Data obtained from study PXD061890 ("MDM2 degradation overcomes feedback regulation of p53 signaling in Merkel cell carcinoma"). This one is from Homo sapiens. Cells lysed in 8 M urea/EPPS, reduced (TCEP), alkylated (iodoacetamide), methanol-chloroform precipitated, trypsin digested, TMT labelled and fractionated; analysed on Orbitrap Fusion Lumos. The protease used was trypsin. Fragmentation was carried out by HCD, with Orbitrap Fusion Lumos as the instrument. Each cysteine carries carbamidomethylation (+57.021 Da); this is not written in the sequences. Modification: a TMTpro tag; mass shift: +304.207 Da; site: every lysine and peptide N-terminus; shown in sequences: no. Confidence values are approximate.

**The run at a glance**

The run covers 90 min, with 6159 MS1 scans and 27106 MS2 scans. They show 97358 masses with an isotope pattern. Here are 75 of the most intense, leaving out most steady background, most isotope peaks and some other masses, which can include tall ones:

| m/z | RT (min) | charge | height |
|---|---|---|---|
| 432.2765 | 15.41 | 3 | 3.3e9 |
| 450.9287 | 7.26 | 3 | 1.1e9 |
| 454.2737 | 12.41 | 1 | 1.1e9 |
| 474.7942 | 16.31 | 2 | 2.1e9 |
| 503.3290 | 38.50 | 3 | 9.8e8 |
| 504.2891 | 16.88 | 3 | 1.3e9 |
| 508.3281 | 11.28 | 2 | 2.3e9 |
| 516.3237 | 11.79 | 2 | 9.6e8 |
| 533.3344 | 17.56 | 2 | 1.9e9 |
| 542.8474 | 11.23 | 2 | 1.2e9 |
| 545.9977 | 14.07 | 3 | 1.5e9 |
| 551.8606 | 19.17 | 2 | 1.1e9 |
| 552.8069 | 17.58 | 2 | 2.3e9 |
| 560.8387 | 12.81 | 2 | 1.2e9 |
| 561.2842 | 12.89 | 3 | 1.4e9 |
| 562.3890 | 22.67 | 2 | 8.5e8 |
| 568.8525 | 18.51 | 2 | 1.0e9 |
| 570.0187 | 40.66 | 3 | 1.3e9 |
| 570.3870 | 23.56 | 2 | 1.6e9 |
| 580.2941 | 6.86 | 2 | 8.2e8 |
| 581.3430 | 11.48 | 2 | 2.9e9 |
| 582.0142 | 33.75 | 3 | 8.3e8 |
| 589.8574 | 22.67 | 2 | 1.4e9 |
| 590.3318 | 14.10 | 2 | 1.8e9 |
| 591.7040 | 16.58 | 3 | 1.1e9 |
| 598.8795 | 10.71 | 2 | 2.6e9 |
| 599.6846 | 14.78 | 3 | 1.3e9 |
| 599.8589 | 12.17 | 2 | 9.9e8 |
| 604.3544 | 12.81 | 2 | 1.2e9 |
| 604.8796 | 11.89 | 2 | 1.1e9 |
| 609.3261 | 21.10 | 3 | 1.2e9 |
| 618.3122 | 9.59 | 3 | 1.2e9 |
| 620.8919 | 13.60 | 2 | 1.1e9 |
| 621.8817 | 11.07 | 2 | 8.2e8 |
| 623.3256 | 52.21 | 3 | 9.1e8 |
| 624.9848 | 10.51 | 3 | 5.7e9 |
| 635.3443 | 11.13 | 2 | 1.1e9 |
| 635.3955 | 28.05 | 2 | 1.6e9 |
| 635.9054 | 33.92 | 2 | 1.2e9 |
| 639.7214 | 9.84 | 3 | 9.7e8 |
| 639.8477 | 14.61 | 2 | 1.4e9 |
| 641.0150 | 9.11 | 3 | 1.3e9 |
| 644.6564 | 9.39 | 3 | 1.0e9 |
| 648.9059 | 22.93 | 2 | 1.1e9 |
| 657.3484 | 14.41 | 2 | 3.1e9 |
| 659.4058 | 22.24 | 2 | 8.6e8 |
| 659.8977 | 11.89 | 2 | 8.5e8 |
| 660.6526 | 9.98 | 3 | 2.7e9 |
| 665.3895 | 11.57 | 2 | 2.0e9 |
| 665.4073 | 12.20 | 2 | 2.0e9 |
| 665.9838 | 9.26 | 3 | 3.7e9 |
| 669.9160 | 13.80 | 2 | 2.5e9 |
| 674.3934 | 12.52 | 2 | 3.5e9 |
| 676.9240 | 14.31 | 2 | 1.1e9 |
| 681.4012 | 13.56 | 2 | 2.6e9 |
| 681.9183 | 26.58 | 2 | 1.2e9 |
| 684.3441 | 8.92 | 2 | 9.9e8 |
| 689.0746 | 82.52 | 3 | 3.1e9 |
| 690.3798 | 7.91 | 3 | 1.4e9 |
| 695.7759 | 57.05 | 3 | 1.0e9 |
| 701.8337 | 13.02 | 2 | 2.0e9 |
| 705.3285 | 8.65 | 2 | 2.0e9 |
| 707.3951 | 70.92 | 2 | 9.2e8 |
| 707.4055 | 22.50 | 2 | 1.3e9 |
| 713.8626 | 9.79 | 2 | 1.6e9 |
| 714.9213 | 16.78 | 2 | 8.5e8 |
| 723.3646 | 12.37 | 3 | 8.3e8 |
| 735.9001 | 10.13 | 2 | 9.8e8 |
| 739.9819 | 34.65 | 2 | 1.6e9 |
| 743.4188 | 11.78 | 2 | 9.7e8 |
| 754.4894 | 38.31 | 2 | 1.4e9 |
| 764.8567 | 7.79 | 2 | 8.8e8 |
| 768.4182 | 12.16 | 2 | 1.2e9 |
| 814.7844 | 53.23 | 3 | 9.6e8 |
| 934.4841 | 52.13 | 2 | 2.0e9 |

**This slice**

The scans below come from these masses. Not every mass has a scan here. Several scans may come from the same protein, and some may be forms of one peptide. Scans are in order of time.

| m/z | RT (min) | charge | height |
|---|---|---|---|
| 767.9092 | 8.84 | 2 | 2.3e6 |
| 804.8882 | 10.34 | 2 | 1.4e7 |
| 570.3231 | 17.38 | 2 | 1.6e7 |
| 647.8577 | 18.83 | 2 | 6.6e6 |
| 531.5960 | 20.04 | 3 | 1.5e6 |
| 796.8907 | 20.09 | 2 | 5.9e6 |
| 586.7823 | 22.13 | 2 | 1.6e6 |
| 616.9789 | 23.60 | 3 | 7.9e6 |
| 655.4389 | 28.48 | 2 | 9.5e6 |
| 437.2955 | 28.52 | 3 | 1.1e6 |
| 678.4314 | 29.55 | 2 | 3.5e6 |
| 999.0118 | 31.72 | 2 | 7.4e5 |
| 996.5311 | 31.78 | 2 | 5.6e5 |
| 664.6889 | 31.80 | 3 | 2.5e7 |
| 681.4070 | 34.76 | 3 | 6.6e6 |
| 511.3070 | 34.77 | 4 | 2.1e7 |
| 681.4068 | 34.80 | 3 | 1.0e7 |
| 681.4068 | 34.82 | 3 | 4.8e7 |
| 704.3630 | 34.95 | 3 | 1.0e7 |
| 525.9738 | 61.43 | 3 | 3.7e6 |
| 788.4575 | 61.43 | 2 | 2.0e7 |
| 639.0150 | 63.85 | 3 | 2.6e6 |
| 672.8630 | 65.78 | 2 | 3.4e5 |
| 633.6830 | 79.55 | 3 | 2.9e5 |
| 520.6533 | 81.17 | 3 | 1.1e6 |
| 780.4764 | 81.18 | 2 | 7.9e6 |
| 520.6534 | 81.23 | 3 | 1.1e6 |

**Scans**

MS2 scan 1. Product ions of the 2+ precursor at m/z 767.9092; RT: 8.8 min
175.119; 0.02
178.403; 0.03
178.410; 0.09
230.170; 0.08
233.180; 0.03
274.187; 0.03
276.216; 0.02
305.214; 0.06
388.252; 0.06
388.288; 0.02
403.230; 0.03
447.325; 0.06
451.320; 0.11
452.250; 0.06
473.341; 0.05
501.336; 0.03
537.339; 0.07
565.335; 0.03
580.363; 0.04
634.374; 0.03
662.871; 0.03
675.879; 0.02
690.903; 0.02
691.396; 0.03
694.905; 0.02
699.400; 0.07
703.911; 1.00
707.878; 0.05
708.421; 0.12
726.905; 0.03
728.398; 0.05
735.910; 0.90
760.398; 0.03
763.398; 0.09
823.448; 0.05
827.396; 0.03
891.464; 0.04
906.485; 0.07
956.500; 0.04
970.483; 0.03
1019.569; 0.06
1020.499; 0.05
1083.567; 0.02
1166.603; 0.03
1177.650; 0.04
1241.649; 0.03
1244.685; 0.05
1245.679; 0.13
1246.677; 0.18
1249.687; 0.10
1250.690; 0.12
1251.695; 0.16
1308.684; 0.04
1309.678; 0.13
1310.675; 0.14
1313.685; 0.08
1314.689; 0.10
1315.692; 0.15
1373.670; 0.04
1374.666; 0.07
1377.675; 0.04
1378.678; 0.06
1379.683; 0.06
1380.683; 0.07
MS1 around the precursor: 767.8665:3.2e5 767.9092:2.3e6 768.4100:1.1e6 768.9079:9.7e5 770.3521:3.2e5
Top candidate: M(+15.99)IM(+15.99)DQEK
How sure: good
Protein: General transcription factor 3C polypeptide 1 (GTF3C1, Q12789)
Labelled peaks:
y(1)	451.320
y(2)	580.363
y(3)	708.421
y(4)	823.448
y(5)	970.483
y(6)	1083.567
b(1)	452.250
b(2)	565.335
b(4)	827.396
y(3)-17	691.396
y(5)-64	906.485
y(6)-64	1019.569
b(2)-64	501.336
b(4)-64	763.398
b(6)-64	1020.499
a(2)	537.339
precursor-64^2+	735.910
tag ion	305.214

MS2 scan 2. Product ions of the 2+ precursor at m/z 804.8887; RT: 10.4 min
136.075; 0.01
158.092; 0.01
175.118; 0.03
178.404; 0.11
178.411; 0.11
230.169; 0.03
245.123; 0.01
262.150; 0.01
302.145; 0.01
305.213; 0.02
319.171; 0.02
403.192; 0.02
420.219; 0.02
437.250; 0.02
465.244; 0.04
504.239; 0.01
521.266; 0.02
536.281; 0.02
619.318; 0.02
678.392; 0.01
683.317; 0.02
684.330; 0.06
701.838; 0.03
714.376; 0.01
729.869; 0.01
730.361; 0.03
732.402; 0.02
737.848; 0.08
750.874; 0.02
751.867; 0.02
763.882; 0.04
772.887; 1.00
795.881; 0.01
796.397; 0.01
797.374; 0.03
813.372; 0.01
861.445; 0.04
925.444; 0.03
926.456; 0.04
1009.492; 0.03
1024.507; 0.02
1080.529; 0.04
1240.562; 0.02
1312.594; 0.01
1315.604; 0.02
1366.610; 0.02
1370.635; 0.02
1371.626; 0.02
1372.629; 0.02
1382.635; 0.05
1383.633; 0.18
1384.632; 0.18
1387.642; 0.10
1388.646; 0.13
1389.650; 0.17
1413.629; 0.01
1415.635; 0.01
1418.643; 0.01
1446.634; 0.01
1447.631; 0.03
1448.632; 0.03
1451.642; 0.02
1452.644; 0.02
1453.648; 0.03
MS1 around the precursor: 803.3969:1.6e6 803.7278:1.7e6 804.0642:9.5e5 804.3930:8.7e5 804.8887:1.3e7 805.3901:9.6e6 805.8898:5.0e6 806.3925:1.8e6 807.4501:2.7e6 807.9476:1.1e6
Top candidate: CAM(+15.99)LEYTTGSR
How sure: good
Protein: General transcription factor 3C polypeptide 1 (GTF3C1, Q12789)
Labelled peaks:
y(1)	175.118
y(2)	262.150
y(3)	319.171
y(4)	420.219
y(5)	521.266
y(6)	684.330
y(7)	813.372
y(8)	926.456
b(1)	465.244
b(2)	536.281
b(3)	683.317
b(4)	796.397
b(5)	925.444
y(1)-17	158.092
y(2)-17	245.123
y(3)-17	302.145
y(4)-17	403.192
y(5)-17	504.239
y(9)-64	1009.492
y(10)-64	1080.529
b(3)-64	619.318
b(4)-64	732.402
b(5)-64	861.445
b(6)-64	1024.507
a(1)	437.250
precursor-64^2+	772.887
precursor-18^2+	795.881
Imm-Y	136.075
tag ion	305.213

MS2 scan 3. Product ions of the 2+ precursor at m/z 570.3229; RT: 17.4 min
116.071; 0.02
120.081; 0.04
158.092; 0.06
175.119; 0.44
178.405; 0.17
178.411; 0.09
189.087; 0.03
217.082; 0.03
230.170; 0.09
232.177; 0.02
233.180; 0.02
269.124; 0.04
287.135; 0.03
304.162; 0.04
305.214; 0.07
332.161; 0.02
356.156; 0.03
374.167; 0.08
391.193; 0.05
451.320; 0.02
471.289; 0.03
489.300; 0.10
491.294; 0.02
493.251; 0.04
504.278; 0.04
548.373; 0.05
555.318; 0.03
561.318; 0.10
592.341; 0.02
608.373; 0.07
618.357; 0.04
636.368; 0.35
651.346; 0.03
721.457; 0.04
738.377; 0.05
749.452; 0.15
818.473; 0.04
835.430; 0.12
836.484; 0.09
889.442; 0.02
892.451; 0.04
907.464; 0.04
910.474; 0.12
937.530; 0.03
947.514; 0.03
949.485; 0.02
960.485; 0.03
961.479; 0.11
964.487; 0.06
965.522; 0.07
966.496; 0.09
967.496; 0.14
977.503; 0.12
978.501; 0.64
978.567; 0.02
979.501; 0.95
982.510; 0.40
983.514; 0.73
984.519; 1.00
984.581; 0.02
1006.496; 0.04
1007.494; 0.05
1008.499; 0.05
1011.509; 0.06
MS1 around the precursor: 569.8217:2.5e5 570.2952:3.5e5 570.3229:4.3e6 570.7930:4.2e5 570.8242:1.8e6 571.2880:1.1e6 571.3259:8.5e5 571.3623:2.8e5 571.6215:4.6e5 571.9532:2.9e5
Top candidate: PSFISER
How sure: firm
Protein: General transcription factor 3C polypeptide 1 (GTF3C1, Q12789)
Labelled peaks:
y(1)	175.119
y(2)	304.162
y(3)	391.193
y(4)	504.278
y(5)	651.346
y(6)	738.377
b(2)	489.300
b(3)	636.368
b(4)	749.452
b(5)	836.484
b(6)	965.522
y(1)-17	158.092
y(2)-17	287.135
y(3)-17	374.167
b(2)-18	471.289
b(3)-18	618.357
b(5)-18	818.473
b(6)-18	947.514
a(3)	608.373
a(4)	721.457
a(6)	937.530
precursor-18^2+	561.318
Imm-F	120.081
tag ion	305.214

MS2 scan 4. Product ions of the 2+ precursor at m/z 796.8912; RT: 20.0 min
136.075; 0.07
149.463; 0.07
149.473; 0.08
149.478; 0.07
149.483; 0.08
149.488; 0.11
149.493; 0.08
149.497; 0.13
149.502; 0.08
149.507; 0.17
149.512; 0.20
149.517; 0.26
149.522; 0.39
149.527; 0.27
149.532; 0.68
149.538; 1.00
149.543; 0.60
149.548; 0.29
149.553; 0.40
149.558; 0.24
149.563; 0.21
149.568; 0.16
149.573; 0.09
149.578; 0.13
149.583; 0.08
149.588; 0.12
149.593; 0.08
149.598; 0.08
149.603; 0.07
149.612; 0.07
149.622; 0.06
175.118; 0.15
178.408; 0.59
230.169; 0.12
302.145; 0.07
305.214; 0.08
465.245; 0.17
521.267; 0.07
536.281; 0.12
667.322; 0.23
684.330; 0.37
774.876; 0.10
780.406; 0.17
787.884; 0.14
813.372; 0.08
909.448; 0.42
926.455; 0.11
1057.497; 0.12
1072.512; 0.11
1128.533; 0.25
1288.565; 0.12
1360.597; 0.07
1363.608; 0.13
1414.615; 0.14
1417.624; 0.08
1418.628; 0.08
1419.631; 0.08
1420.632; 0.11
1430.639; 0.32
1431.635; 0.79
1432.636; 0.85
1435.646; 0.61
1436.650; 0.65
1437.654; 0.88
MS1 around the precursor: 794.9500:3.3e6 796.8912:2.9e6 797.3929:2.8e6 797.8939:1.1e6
Against scan 2, this peptide measures about 15.99 Da lighter. Shared peaks include scan 2's b(1), b(2), y(1), y(5), y(6), y(7) and y(8). Shifted by that mass: scan 2's b(3) to 667.322, b(4) to 780.406, b(5) to 909.448.
Top candidate: CAMLEYTTGSR
How sure: firm
Protein: General transcription factor 3C polypeptide 1 (GTF3C1, Q12789)
Labelled peaks:
y(1)	175.118
y(5)	521.267
y(6)	684.330
y(7)	813.372
y(8)	926.455
y(9)	1057.497
y(10)	1128.533
b(1)	465.245
b(2)	536.281
b(3)	667.322
b(4)	780.406
b(5)	909.448
b(6)	1072.512
y(3)-17	302.145
precursor-18^2+	787.884
Imm-Y	136.075
tag ion	305.214

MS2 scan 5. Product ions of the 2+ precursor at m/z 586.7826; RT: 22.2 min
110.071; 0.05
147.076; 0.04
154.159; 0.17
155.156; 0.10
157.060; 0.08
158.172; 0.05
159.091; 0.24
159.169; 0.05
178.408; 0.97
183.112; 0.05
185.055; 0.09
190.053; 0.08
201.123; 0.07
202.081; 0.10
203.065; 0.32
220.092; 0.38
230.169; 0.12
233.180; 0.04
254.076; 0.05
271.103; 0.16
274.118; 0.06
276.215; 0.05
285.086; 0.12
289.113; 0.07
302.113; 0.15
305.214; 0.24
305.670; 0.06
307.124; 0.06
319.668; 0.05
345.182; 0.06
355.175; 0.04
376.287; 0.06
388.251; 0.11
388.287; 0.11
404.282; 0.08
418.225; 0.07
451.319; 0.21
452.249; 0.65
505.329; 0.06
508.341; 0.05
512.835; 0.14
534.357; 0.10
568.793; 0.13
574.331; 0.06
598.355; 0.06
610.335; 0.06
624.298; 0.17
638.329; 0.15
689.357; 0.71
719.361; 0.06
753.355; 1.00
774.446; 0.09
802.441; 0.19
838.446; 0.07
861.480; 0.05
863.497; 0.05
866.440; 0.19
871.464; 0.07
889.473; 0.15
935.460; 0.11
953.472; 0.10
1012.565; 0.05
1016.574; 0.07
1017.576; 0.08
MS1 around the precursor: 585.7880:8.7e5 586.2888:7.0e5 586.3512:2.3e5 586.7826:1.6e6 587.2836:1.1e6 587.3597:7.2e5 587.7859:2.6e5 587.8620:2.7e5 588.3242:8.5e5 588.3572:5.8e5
Top candidate: M(+15.99)WDLSSN
How sure: firm
Protein: mRNA export factor RAE1 (RAE1, P78406)
Labelled peaks:
y(2)	220.092
y(3)	307.124
b(1)	452.249
b(2)	638.329
b(3)	753.355
b(4)	866.440
b(5)	953.472
y(2)-18	202.081
y(2)-17	203.065
y(3)-18	289.113
b(2)-64	574.331
b(3)-64	689.357
b(4)-64	802.441
b(5)-64	889.473
b(5)-18	935.460
a(2)	610.335
a(4)	838.446
Imm-W	159.091
tag ion	305.214

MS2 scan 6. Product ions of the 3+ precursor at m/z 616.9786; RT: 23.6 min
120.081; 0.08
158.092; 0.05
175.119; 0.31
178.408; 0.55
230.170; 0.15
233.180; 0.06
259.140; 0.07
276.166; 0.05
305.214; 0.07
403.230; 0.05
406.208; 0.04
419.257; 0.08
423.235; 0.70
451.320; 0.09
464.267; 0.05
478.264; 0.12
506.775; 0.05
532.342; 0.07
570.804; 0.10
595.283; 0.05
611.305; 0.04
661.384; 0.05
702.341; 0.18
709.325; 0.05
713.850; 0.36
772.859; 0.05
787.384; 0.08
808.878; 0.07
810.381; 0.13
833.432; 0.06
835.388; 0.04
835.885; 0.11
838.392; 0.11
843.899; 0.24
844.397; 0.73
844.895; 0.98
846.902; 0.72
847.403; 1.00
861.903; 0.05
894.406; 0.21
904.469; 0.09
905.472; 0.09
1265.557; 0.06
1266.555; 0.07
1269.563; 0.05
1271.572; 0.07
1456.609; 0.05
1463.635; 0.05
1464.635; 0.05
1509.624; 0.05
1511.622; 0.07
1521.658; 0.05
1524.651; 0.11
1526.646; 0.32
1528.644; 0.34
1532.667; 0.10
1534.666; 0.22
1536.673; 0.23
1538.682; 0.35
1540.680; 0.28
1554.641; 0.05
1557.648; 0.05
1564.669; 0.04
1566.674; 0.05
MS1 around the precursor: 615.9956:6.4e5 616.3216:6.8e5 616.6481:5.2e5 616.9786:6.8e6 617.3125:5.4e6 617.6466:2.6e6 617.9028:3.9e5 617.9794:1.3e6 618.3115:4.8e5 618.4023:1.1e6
Top candidate: no confident match

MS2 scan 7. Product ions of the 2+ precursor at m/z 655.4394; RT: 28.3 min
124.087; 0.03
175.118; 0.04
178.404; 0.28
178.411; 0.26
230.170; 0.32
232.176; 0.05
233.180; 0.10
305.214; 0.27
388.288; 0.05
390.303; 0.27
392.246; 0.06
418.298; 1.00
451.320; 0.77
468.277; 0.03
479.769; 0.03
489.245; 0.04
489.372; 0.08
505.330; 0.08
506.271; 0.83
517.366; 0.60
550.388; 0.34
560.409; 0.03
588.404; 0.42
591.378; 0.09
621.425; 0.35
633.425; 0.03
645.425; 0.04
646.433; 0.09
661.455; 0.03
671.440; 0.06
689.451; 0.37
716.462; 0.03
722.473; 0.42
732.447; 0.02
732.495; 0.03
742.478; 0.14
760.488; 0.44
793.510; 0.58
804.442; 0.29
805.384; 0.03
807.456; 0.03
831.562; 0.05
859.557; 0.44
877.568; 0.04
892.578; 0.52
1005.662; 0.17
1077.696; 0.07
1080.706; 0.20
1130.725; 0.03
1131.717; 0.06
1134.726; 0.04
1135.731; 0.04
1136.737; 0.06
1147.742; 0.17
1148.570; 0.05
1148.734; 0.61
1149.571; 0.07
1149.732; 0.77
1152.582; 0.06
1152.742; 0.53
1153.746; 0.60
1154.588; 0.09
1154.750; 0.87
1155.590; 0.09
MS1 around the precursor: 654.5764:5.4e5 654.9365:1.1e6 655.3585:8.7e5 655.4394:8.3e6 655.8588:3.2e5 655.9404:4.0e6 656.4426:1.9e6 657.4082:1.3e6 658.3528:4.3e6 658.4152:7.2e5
Top candidate: LVATAVK
How sure: firm
Protein: Dehydrogenase/reductase SDR family member 4 (DHRS4, Q9BTZ2)
Labelled peaks:
y(1)	451.320
y(2)	550.388
y(3)	621.425
y(4)	722.473
y(5)	793.510
y(6)	892.578
b(1)	418.298
b(2)	517.366
b(3)	588.404
b(4)	689.451
b(5)	760.488
b(6)	859.557
b(4)-18	671.440
b(5)-18	742.478
a(1)	390.303
a(2)	489.372
a(3)	560.409
a(4)	661.455
a(5)	732.495
a(6)	831.562
precursor-18^2+	646.433
tag ion	305.214

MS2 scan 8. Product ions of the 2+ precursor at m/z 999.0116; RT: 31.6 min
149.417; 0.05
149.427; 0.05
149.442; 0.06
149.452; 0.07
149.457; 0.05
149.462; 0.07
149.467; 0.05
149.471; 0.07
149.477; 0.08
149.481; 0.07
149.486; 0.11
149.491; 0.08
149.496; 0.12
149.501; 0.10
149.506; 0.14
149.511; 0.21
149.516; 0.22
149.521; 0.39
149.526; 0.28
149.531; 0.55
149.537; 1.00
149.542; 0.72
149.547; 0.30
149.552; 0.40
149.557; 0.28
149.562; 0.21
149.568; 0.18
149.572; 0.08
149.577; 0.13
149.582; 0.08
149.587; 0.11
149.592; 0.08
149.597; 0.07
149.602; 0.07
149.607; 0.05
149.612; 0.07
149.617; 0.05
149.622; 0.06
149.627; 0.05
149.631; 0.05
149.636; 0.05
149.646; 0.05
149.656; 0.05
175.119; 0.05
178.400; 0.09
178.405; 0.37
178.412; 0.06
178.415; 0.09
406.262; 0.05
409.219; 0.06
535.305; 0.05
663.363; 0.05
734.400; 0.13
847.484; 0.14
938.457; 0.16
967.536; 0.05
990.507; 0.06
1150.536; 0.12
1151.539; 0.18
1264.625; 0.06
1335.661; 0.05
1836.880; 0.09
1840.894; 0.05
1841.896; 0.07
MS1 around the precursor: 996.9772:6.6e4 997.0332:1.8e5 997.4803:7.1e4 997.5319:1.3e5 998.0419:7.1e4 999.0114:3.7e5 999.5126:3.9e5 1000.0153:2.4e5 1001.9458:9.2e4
Top candidate: TEQALPDSELAEYAR
How sure: good
Protein: Pleckstrin homology domain-containing family H member 3 (PLEKHH3, Q7Z736)
Labelled peaks:
y(1)	175.119
y(3)	409.219
y(8)	938.457
y(10)	1150.536
b(1)	406.262
b(2)	535.305
b(3)	663.363
b(4)	734.400
b(5)	847.484

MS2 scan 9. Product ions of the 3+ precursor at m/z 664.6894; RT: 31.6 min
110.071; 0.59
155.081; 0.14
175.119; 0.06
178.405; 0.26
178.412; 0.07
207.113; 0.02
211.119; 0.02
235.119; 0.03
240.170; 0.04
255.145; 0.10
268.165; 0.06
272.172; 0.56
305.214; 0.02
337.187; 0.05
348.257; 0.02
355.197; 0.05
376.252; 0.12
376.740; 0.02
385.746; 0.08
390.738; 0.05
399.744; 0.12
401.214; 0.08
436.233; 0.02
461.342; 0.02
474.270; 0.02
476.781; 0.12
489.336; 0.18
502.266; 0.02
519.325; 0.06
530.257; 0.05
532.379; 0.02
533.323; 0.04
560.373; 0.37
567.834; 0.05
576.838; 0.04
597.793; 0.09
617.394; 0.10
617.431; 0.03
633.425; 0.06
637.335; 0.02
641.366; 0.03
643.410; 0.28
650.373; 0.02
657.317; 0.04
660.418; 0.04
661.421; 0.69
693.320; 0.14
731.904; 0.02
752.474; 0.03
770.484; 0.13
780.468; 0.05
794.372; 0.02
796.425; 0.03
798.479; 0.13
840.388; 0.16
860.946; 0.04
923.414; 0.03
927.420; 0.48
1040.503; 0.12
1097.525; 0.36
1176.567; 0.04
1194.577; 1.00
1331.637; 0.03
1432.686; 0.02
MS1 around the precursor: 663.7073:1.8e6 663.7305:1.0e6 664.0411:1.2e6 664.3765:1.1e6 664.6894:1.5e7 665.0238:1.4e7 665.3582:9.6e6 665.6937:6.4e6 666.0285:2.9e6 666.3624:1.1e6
Top candidate: ALATHPGISFYEEPR
How sure: firm
Protein: General transcription factor 3C polypeptide 1 (GTF3C1, Q12789)
Labelled peaks:
y(1)	175.119
y(2)	272.172
y(3)	401.214
y(4)	530.257
y(5)	693.320
y(6)	840.388
y(7)	927.420
y(8)	1040.503
y(9)	1097.525
y(10)	1194.577
y(10)^2+	597.793
y(11)	1331.637
y(12)	1432.686
b(1)	376.252
b(2)	489.336
b(3)	560.373
b(4)	661.421
b(5)	798.479
b(5)^2+	399.744
b(7)^2+	476.781
b(8)^2+	533.323
b(9)^2+	576.838
b(10)^2+	650.373
b(11)^2+	731.904
b(12)^2+	796.425
b(13)^2+	860.946
y(2)-17	255.145
y(10)-18	1176.567
y(11)-18^2+	657.317
b(4)-18	643.410
b(5)-18	780.468
b(5)-18^2+	390.738
b(9)-18^2+	567.834
b(10)-18^2+	641.366
a(1)	348.257
a(2)	461.342
a(3)	532.379
a(4)	633.425
a(5)	770.484
int PG	155.081
int HP	235.119
int PGI	268.165
int PGIS	355.197
int PGISF	502.266
Imm-H	110.071
tag ion	305.214

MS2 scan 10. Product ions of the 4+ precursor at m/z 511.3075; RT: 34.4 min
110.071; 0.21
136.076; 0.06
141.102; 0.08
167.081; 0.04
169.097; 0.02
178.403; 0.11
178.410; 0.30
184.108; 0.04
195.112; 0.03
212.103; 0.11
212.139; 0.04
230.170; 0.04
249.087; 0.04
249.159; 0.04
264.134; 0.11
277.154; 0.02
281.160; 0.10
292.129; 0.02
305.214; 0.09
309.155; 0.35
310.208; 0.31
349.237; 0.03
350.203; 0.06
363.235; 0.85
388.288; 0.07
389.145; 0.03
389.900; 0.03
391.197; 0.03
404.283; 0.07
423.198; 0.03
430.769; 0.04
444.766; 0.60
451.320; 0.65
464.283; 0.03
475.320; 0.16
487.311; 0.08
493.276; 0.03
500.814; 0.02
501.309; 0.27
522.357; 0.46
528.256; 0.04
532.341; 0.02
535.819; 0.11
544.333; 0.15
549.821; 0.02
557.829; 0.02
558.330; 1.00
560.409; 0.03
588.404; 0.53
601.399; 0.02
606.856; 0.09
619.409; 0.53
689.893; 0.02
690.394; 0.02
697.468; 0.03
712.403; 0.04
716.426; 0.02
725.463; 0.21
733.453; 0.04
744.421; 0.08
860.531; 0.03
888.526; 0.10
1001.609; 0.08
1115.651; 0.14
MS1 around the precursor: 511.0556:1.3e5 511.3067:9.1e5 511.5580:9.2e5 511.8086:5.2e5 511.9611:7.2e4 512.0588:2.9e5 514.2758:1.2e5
Top candidate: VAIHYINPPNPAK
How sure: firm
Protein: mRNA export factor RAE1 (RAE1, P78406)
Labelled peaks:
y(1)	451.320
y(2)	522.357
y(3)	619.409
y(3)^2+	310.208
y(4)	733.453
y(6)^2+	464.283
b(1)	404.283
b(2)	475.320
b(3)	588.404
b(4)	725.463
b(4)^2+	363.235
b(5)	888.526
b(5)^2+	444.766
b(6)	1001.609
b(6)^2+	501.309
b(7)	1115.651
b(7)^2+	558.330
b(8)^2+	606.856
b(10)^2+	712.403
y(3)-18	601.399
y(4)-17	716.426
b(7)-17^2+	549.821
a(3)	560.409
a(4)	697.468
a(5)	860.531
int PA-28	141.102
int PA	169.097
int NP-28	184.108
int PP	195.112
int NP	212.103
int YI-28	249.159
int YI	277.154
int NPP	309.155
int YIN	391.197
int NPPN	423.198
int HYIN	528.256
Imm-H	110.071
Imm-Y	136.076
tag ion	305.214

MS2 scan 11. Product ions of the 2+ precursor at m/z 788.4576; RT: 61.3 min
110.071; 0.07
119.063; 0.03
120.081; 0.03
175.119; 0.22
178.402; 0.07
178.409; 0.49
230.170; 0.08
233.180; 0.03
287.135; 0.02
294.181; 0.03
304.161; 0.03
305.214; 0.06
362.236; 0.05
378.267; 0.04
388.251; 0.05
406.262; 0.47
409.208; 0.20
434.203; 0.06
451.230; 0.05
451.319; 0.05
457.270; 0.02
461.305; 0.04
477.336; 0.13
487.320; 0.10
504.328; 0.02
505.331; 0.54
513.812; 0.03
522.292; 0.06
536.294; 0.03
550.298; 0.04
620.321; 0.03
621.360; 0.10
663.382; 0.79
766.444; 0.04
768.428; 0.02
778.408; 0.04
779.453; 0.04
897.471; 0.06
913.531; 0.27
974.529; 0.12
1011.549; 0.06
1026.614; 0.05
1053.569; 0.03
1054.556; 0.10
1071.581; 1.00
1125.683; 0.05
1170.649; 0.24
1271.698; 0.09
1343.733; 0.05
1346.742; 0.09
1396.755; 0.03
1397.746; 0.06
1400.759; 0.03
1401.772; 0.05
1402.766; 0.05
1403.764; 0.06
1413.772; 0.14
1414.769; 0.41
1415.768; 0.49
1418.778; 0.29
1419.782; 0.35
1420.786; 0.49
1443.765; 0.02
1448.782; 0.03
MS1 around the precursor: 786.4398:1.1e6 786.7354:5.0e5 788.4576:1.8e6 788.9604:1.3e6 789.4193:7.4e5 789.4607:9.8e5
Top candidate: TVPPVDIVFER
How sure: firm
Protein: General transcription factor 3C polypeptide 1 (GTF3C1, Q12789)
Labelled peaks:
y(1)	175.119
y(2)	304.161
y(3)	451.230
y(4)	550.298
y(5)	663.382
y(6)	778.408
y(8)	974.529
y(9)	1071.581
y(9)^2+	536.294
y(10)	1170.649
b(1)	406.262
b(2)	505.331
b(6)	913.531
b(7)	1026.614
b(8)	1125.683
y(2)-17	287.135
y(3)-17	434.203
y(9)-18	1053.569
y(9)-17	1054.556
b(2)-18	487.320
a(1)	378.267
a(2)	477.336
precursor-18^2+	779.453
int VPP	294.181
int PPVD	409.208
int PPVDI	522.292
int PPVDIV	621.360
Imm-F	120.081
tag ion	305.214

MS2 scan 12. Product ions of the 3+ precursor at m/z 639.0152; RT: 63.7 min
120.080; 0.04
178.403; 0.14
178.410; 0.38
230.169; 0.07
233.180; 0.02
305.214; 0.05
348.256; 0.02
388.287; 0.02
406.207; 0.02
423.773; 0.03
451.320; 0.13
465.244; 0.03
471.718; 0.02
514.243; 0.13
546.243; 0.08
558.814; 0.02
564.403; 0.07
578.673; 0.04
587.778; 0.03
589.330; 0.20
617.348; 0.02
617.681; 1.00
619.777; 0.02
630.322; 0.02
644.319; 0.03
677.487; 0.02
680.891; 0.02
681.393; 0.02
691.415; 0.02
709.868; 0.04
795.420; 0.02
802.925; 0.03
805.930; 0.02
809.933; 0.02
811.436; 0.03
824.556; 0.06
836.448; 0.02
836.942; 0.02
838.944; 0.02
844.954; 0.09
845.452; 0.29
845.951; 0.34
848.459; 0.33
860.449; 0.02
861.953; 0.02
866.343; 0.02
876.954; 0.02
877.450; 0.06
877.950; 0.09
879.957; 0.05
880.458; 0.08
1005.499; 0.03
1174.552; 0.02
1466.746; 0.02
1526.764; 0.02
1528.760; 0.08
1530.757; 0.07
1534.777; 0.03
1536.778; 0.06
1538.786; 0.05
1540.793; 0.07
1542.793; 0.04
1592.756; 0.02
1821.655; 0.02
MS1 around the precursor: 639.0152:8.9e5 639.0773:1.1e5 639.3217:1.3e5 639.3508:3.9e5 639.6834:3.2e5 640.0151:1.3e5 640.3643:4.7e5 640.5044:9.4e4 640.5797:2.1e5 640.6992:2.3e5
Top candidate: CM(+15.99)QLTDFILK with a sodium ion in place of a proton (+21.982 Da) (unlocalised)
How sure: tentative
Protein: Large ribosomal subunit protein eL14 (RPL14, P50914), if the peptide is right
Labelled peaks:
y(1)	451.320
y(2)	564.403
y(3)	677.487
y(4)	824.556
b(1)	465.244
b(7)-64	1174.552
precursor-64^3+	617.681
Imm-F	120.080
tag ion	305.214

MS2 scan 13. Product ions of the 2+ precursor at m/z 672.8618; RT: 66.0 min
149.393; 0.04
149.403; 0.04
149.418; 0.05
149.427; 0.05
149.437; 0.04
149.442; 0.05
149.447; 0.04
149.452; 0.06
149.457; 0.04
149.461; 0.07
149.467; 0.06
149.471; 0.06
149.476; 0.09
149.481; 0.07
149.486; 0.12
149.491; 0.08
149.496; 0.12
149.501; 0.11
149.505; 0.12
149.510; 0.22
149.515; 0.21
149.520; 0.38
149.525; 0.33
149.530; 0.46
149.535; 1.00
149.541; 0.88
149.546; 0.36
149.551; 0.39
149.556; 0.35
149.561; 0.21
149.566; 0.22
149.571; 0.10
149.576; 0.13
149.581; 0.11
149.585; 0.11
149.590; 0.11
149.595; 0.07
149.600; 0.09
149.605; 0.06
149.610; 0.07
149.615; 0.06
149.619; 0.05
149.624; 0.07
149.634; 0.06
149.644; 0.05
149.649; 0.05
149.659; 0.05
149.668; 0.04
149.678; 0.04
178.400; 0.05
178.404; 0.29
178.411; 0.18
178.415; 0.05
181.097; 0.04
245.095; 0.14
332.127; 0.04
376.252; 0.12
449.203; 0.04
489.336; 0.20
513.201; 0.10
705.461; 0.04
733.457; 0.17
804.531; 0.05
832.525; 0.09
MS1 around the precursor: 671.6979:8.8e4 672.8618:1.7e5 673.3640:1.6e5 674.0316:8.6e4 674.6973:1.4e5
Top candidate: no confident match

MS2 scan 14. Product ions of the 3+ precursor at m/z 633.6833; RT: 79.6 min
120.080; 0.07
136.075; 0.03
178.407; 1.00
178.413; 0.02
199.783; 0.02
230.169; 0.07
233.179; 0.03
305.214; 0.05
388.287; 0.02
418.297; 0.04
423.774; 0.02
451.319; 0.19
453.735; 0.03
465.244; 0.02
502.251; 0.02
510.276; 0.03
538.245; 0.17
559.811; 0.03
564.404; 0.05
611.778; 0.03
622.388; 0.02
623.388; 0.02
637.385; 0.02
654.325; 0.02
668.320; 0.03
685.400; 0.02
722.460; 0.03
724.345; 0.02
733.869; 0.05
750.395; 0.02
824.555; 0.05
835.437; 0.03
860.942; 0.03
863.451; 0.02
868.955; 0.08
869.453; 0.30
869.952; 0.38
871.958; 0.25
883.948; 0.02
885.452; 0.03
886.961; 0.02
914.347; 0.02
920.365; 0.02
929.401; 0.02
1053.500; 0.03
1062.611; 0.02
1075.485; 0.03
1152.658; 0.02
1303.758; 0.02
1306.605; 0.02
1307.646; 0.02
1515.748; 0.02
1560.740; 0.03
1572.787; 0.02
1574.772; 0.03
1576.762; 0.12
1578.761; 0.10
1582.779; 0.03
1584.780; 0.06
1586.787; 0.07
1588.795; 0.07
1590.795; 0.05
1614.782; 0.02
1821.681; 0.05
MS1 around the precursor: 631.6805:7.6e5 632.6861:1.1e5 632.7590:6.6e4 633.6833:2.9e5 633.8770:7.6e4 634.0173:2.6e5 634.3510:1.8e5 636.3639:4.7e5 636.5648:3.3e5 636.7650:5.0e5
Top candidate: CMQLTDFILK plus a sodium ion in place of a proton (+21.982 Da), site not determined
How sure: tentative
Protein: Large ribosomal subunit protein eL14 (RPL14, P50914), if the peptide is right
Labelled peaks:
y(1)	451.319
y(2)	564.404
y(4)	824.555
y(6)	1062.611
y(8)	1303.758
b(1)	465.244
b(3)	724.345
b(6)	1075.485
Imm-F	120.080
tag ion	305.214

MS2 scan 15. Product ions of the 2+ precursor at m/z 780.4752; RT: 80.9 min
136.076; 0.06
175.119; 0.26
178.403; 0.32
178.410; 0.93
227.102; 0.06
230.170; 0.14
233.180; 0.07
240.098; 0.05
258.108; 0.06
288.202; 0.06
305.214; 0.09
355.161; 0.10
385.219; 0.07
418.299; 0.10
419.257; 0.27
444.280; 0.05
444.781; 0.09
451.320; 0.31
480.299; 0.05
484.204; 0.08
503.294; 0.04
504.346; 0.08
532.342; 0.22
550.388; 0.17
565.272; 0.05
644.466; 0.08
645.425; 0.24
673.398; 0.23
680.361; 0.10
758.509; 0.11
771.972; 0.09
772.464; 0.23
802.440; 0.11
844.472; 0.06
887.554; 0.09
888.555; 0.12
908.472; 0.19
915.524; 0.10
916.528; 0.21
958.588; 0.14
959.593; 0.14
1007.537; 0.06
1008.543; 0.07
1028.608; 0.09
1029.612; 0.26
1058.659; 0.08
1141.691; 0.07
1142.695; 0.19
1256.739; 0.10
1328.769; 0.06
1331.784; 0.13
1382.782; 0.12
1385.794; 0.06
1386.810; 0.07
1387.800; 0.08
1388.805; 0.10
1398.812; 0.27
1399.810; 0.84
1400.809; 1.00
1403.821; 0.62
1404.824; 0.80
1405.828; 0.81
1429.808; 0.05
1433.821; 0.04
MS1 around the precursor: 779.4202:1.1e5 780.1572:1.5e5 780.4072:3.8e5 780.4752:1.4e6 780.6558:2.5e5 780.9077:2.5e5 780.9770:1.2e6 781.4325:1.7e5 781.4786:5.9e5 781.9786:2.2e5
Top candidate: NLIIEAVTNLR
How sure: firm
Protein: General transcription factor 3C polypeptide 1 (GTF3C1, Q12789)
Labelled peaks:
y(1)	175.119
y(2)	288.202
y(4)	503.294
y(6)	673.398
y(7)	802.440
y(8)	915.524
y(9)	1028.608
y(10)	1141.691
b(1)	419.257
b(2)	532.342
b(3)	645.425
b(4)	758.509
b(5)	887.554
b(6)	958.588
y(3)-17	385.219
a(2)	504.346
tag ion	305.214
b(6) isotope	959.593

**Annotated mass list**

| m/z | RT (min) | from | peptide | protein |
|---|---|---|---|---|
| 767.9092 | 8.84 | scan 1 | M(+15.99)IM(+15.99)DQEK | GTF3C1 |
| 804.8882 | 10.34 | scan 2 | CAM(+15.99)LEYTTGSR | GTF3C1 |
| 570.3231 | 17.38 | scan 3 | PSFISER | GTF3C1 |
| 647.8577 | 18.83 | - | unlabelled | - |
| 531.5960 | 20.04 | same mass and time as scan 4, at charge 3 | CAMLEYTTGSR | GTF3C1 |
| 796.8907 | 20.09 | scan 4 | CAMLEYTTGSR | GTF3C1 |
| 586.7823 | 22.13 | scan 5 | M(+15.99)WDLSSN | RAE1 |
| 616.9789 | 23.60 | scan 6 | unlabelled | - |
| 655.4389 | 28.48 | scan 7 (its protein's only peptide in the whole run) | LVATAVK | DHRS4 (rests on one peptide) |
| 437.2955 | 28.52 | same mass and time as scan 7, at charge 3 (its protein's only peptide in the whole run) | LVATAVK | DHRS4 (rests on one peptide) |
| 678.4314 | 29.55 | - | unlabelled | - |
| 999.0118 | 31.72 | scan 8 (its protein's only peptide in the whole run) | TEQALPDSELAEYAR | PLEKHH3 (rests on one peptide) |
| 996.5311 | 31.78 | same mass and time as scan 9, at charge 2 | ALATHPGISFYEEPR | GTF3C1 |
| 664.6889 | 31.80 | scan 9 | ALATHPGISFYEEPR | GTF3C1 |
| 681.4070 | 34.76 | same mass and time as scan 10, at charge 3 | VAIHYINPPNPAK | RAE1 |
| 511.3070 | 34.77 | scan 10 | VAIHYINPPNPAK | RAE1 |
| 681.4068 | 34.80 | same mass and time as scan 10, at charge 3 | VAIHYINPPNPAK | RAE1 |
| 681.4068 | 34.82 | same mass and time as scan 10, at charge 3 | VAIHYINPPNPAK | RAE1 |
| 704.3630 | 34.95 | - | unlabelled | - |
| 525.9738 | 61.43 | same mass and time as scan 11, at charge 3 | TVPPVDIVFER | GTF3C1 |
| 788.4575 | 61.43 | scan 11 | TVPPVDIVFER | GTF3C1 |
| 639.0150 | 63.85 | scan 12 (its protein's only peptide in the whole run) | CM(+15.99)QLTDFILK plus a sodium ion in place of a proton (+21.982 Da), site not determined (only a guess) | RPL14, if the peptide is right (rests on one peptide) |
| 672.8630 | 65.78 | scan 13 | unlabelled | - |
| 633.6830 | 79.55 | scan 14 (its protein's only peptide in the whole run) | CMQLTDFILK + a sodium ion in place of a proton (+21.982 Da) (site open) (only a guess) | RPL14, if the peptide is right (rests on one peptide) |
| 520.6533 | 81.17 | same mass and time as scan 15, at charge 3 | NLIIEAVTNLR | GTF3C1 |
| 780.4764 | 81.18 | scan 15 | NLIIEAVTNLR | GTF3C1 |
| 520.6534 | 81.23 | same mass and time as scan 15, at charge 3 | NLIIEAVTNLR | GTF3C1 |

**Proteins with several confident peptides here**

- Scans 1, 2, 3, 4, 9, 11 and 15: 6 peptides of General transcription factor 3C polypeptide 1 (GTF3C1, Q12789). These scans cover residues 50-64, 356-366, 619-629, 640-646, 823-829 and 1091-1101 of its 2109 residues.
- Scans 5 and 10: 2 peptides of mRNA export factor RAE1 (RAE1, P78406). These scans cover residues 112-118 and 240-252 of its 368 residues.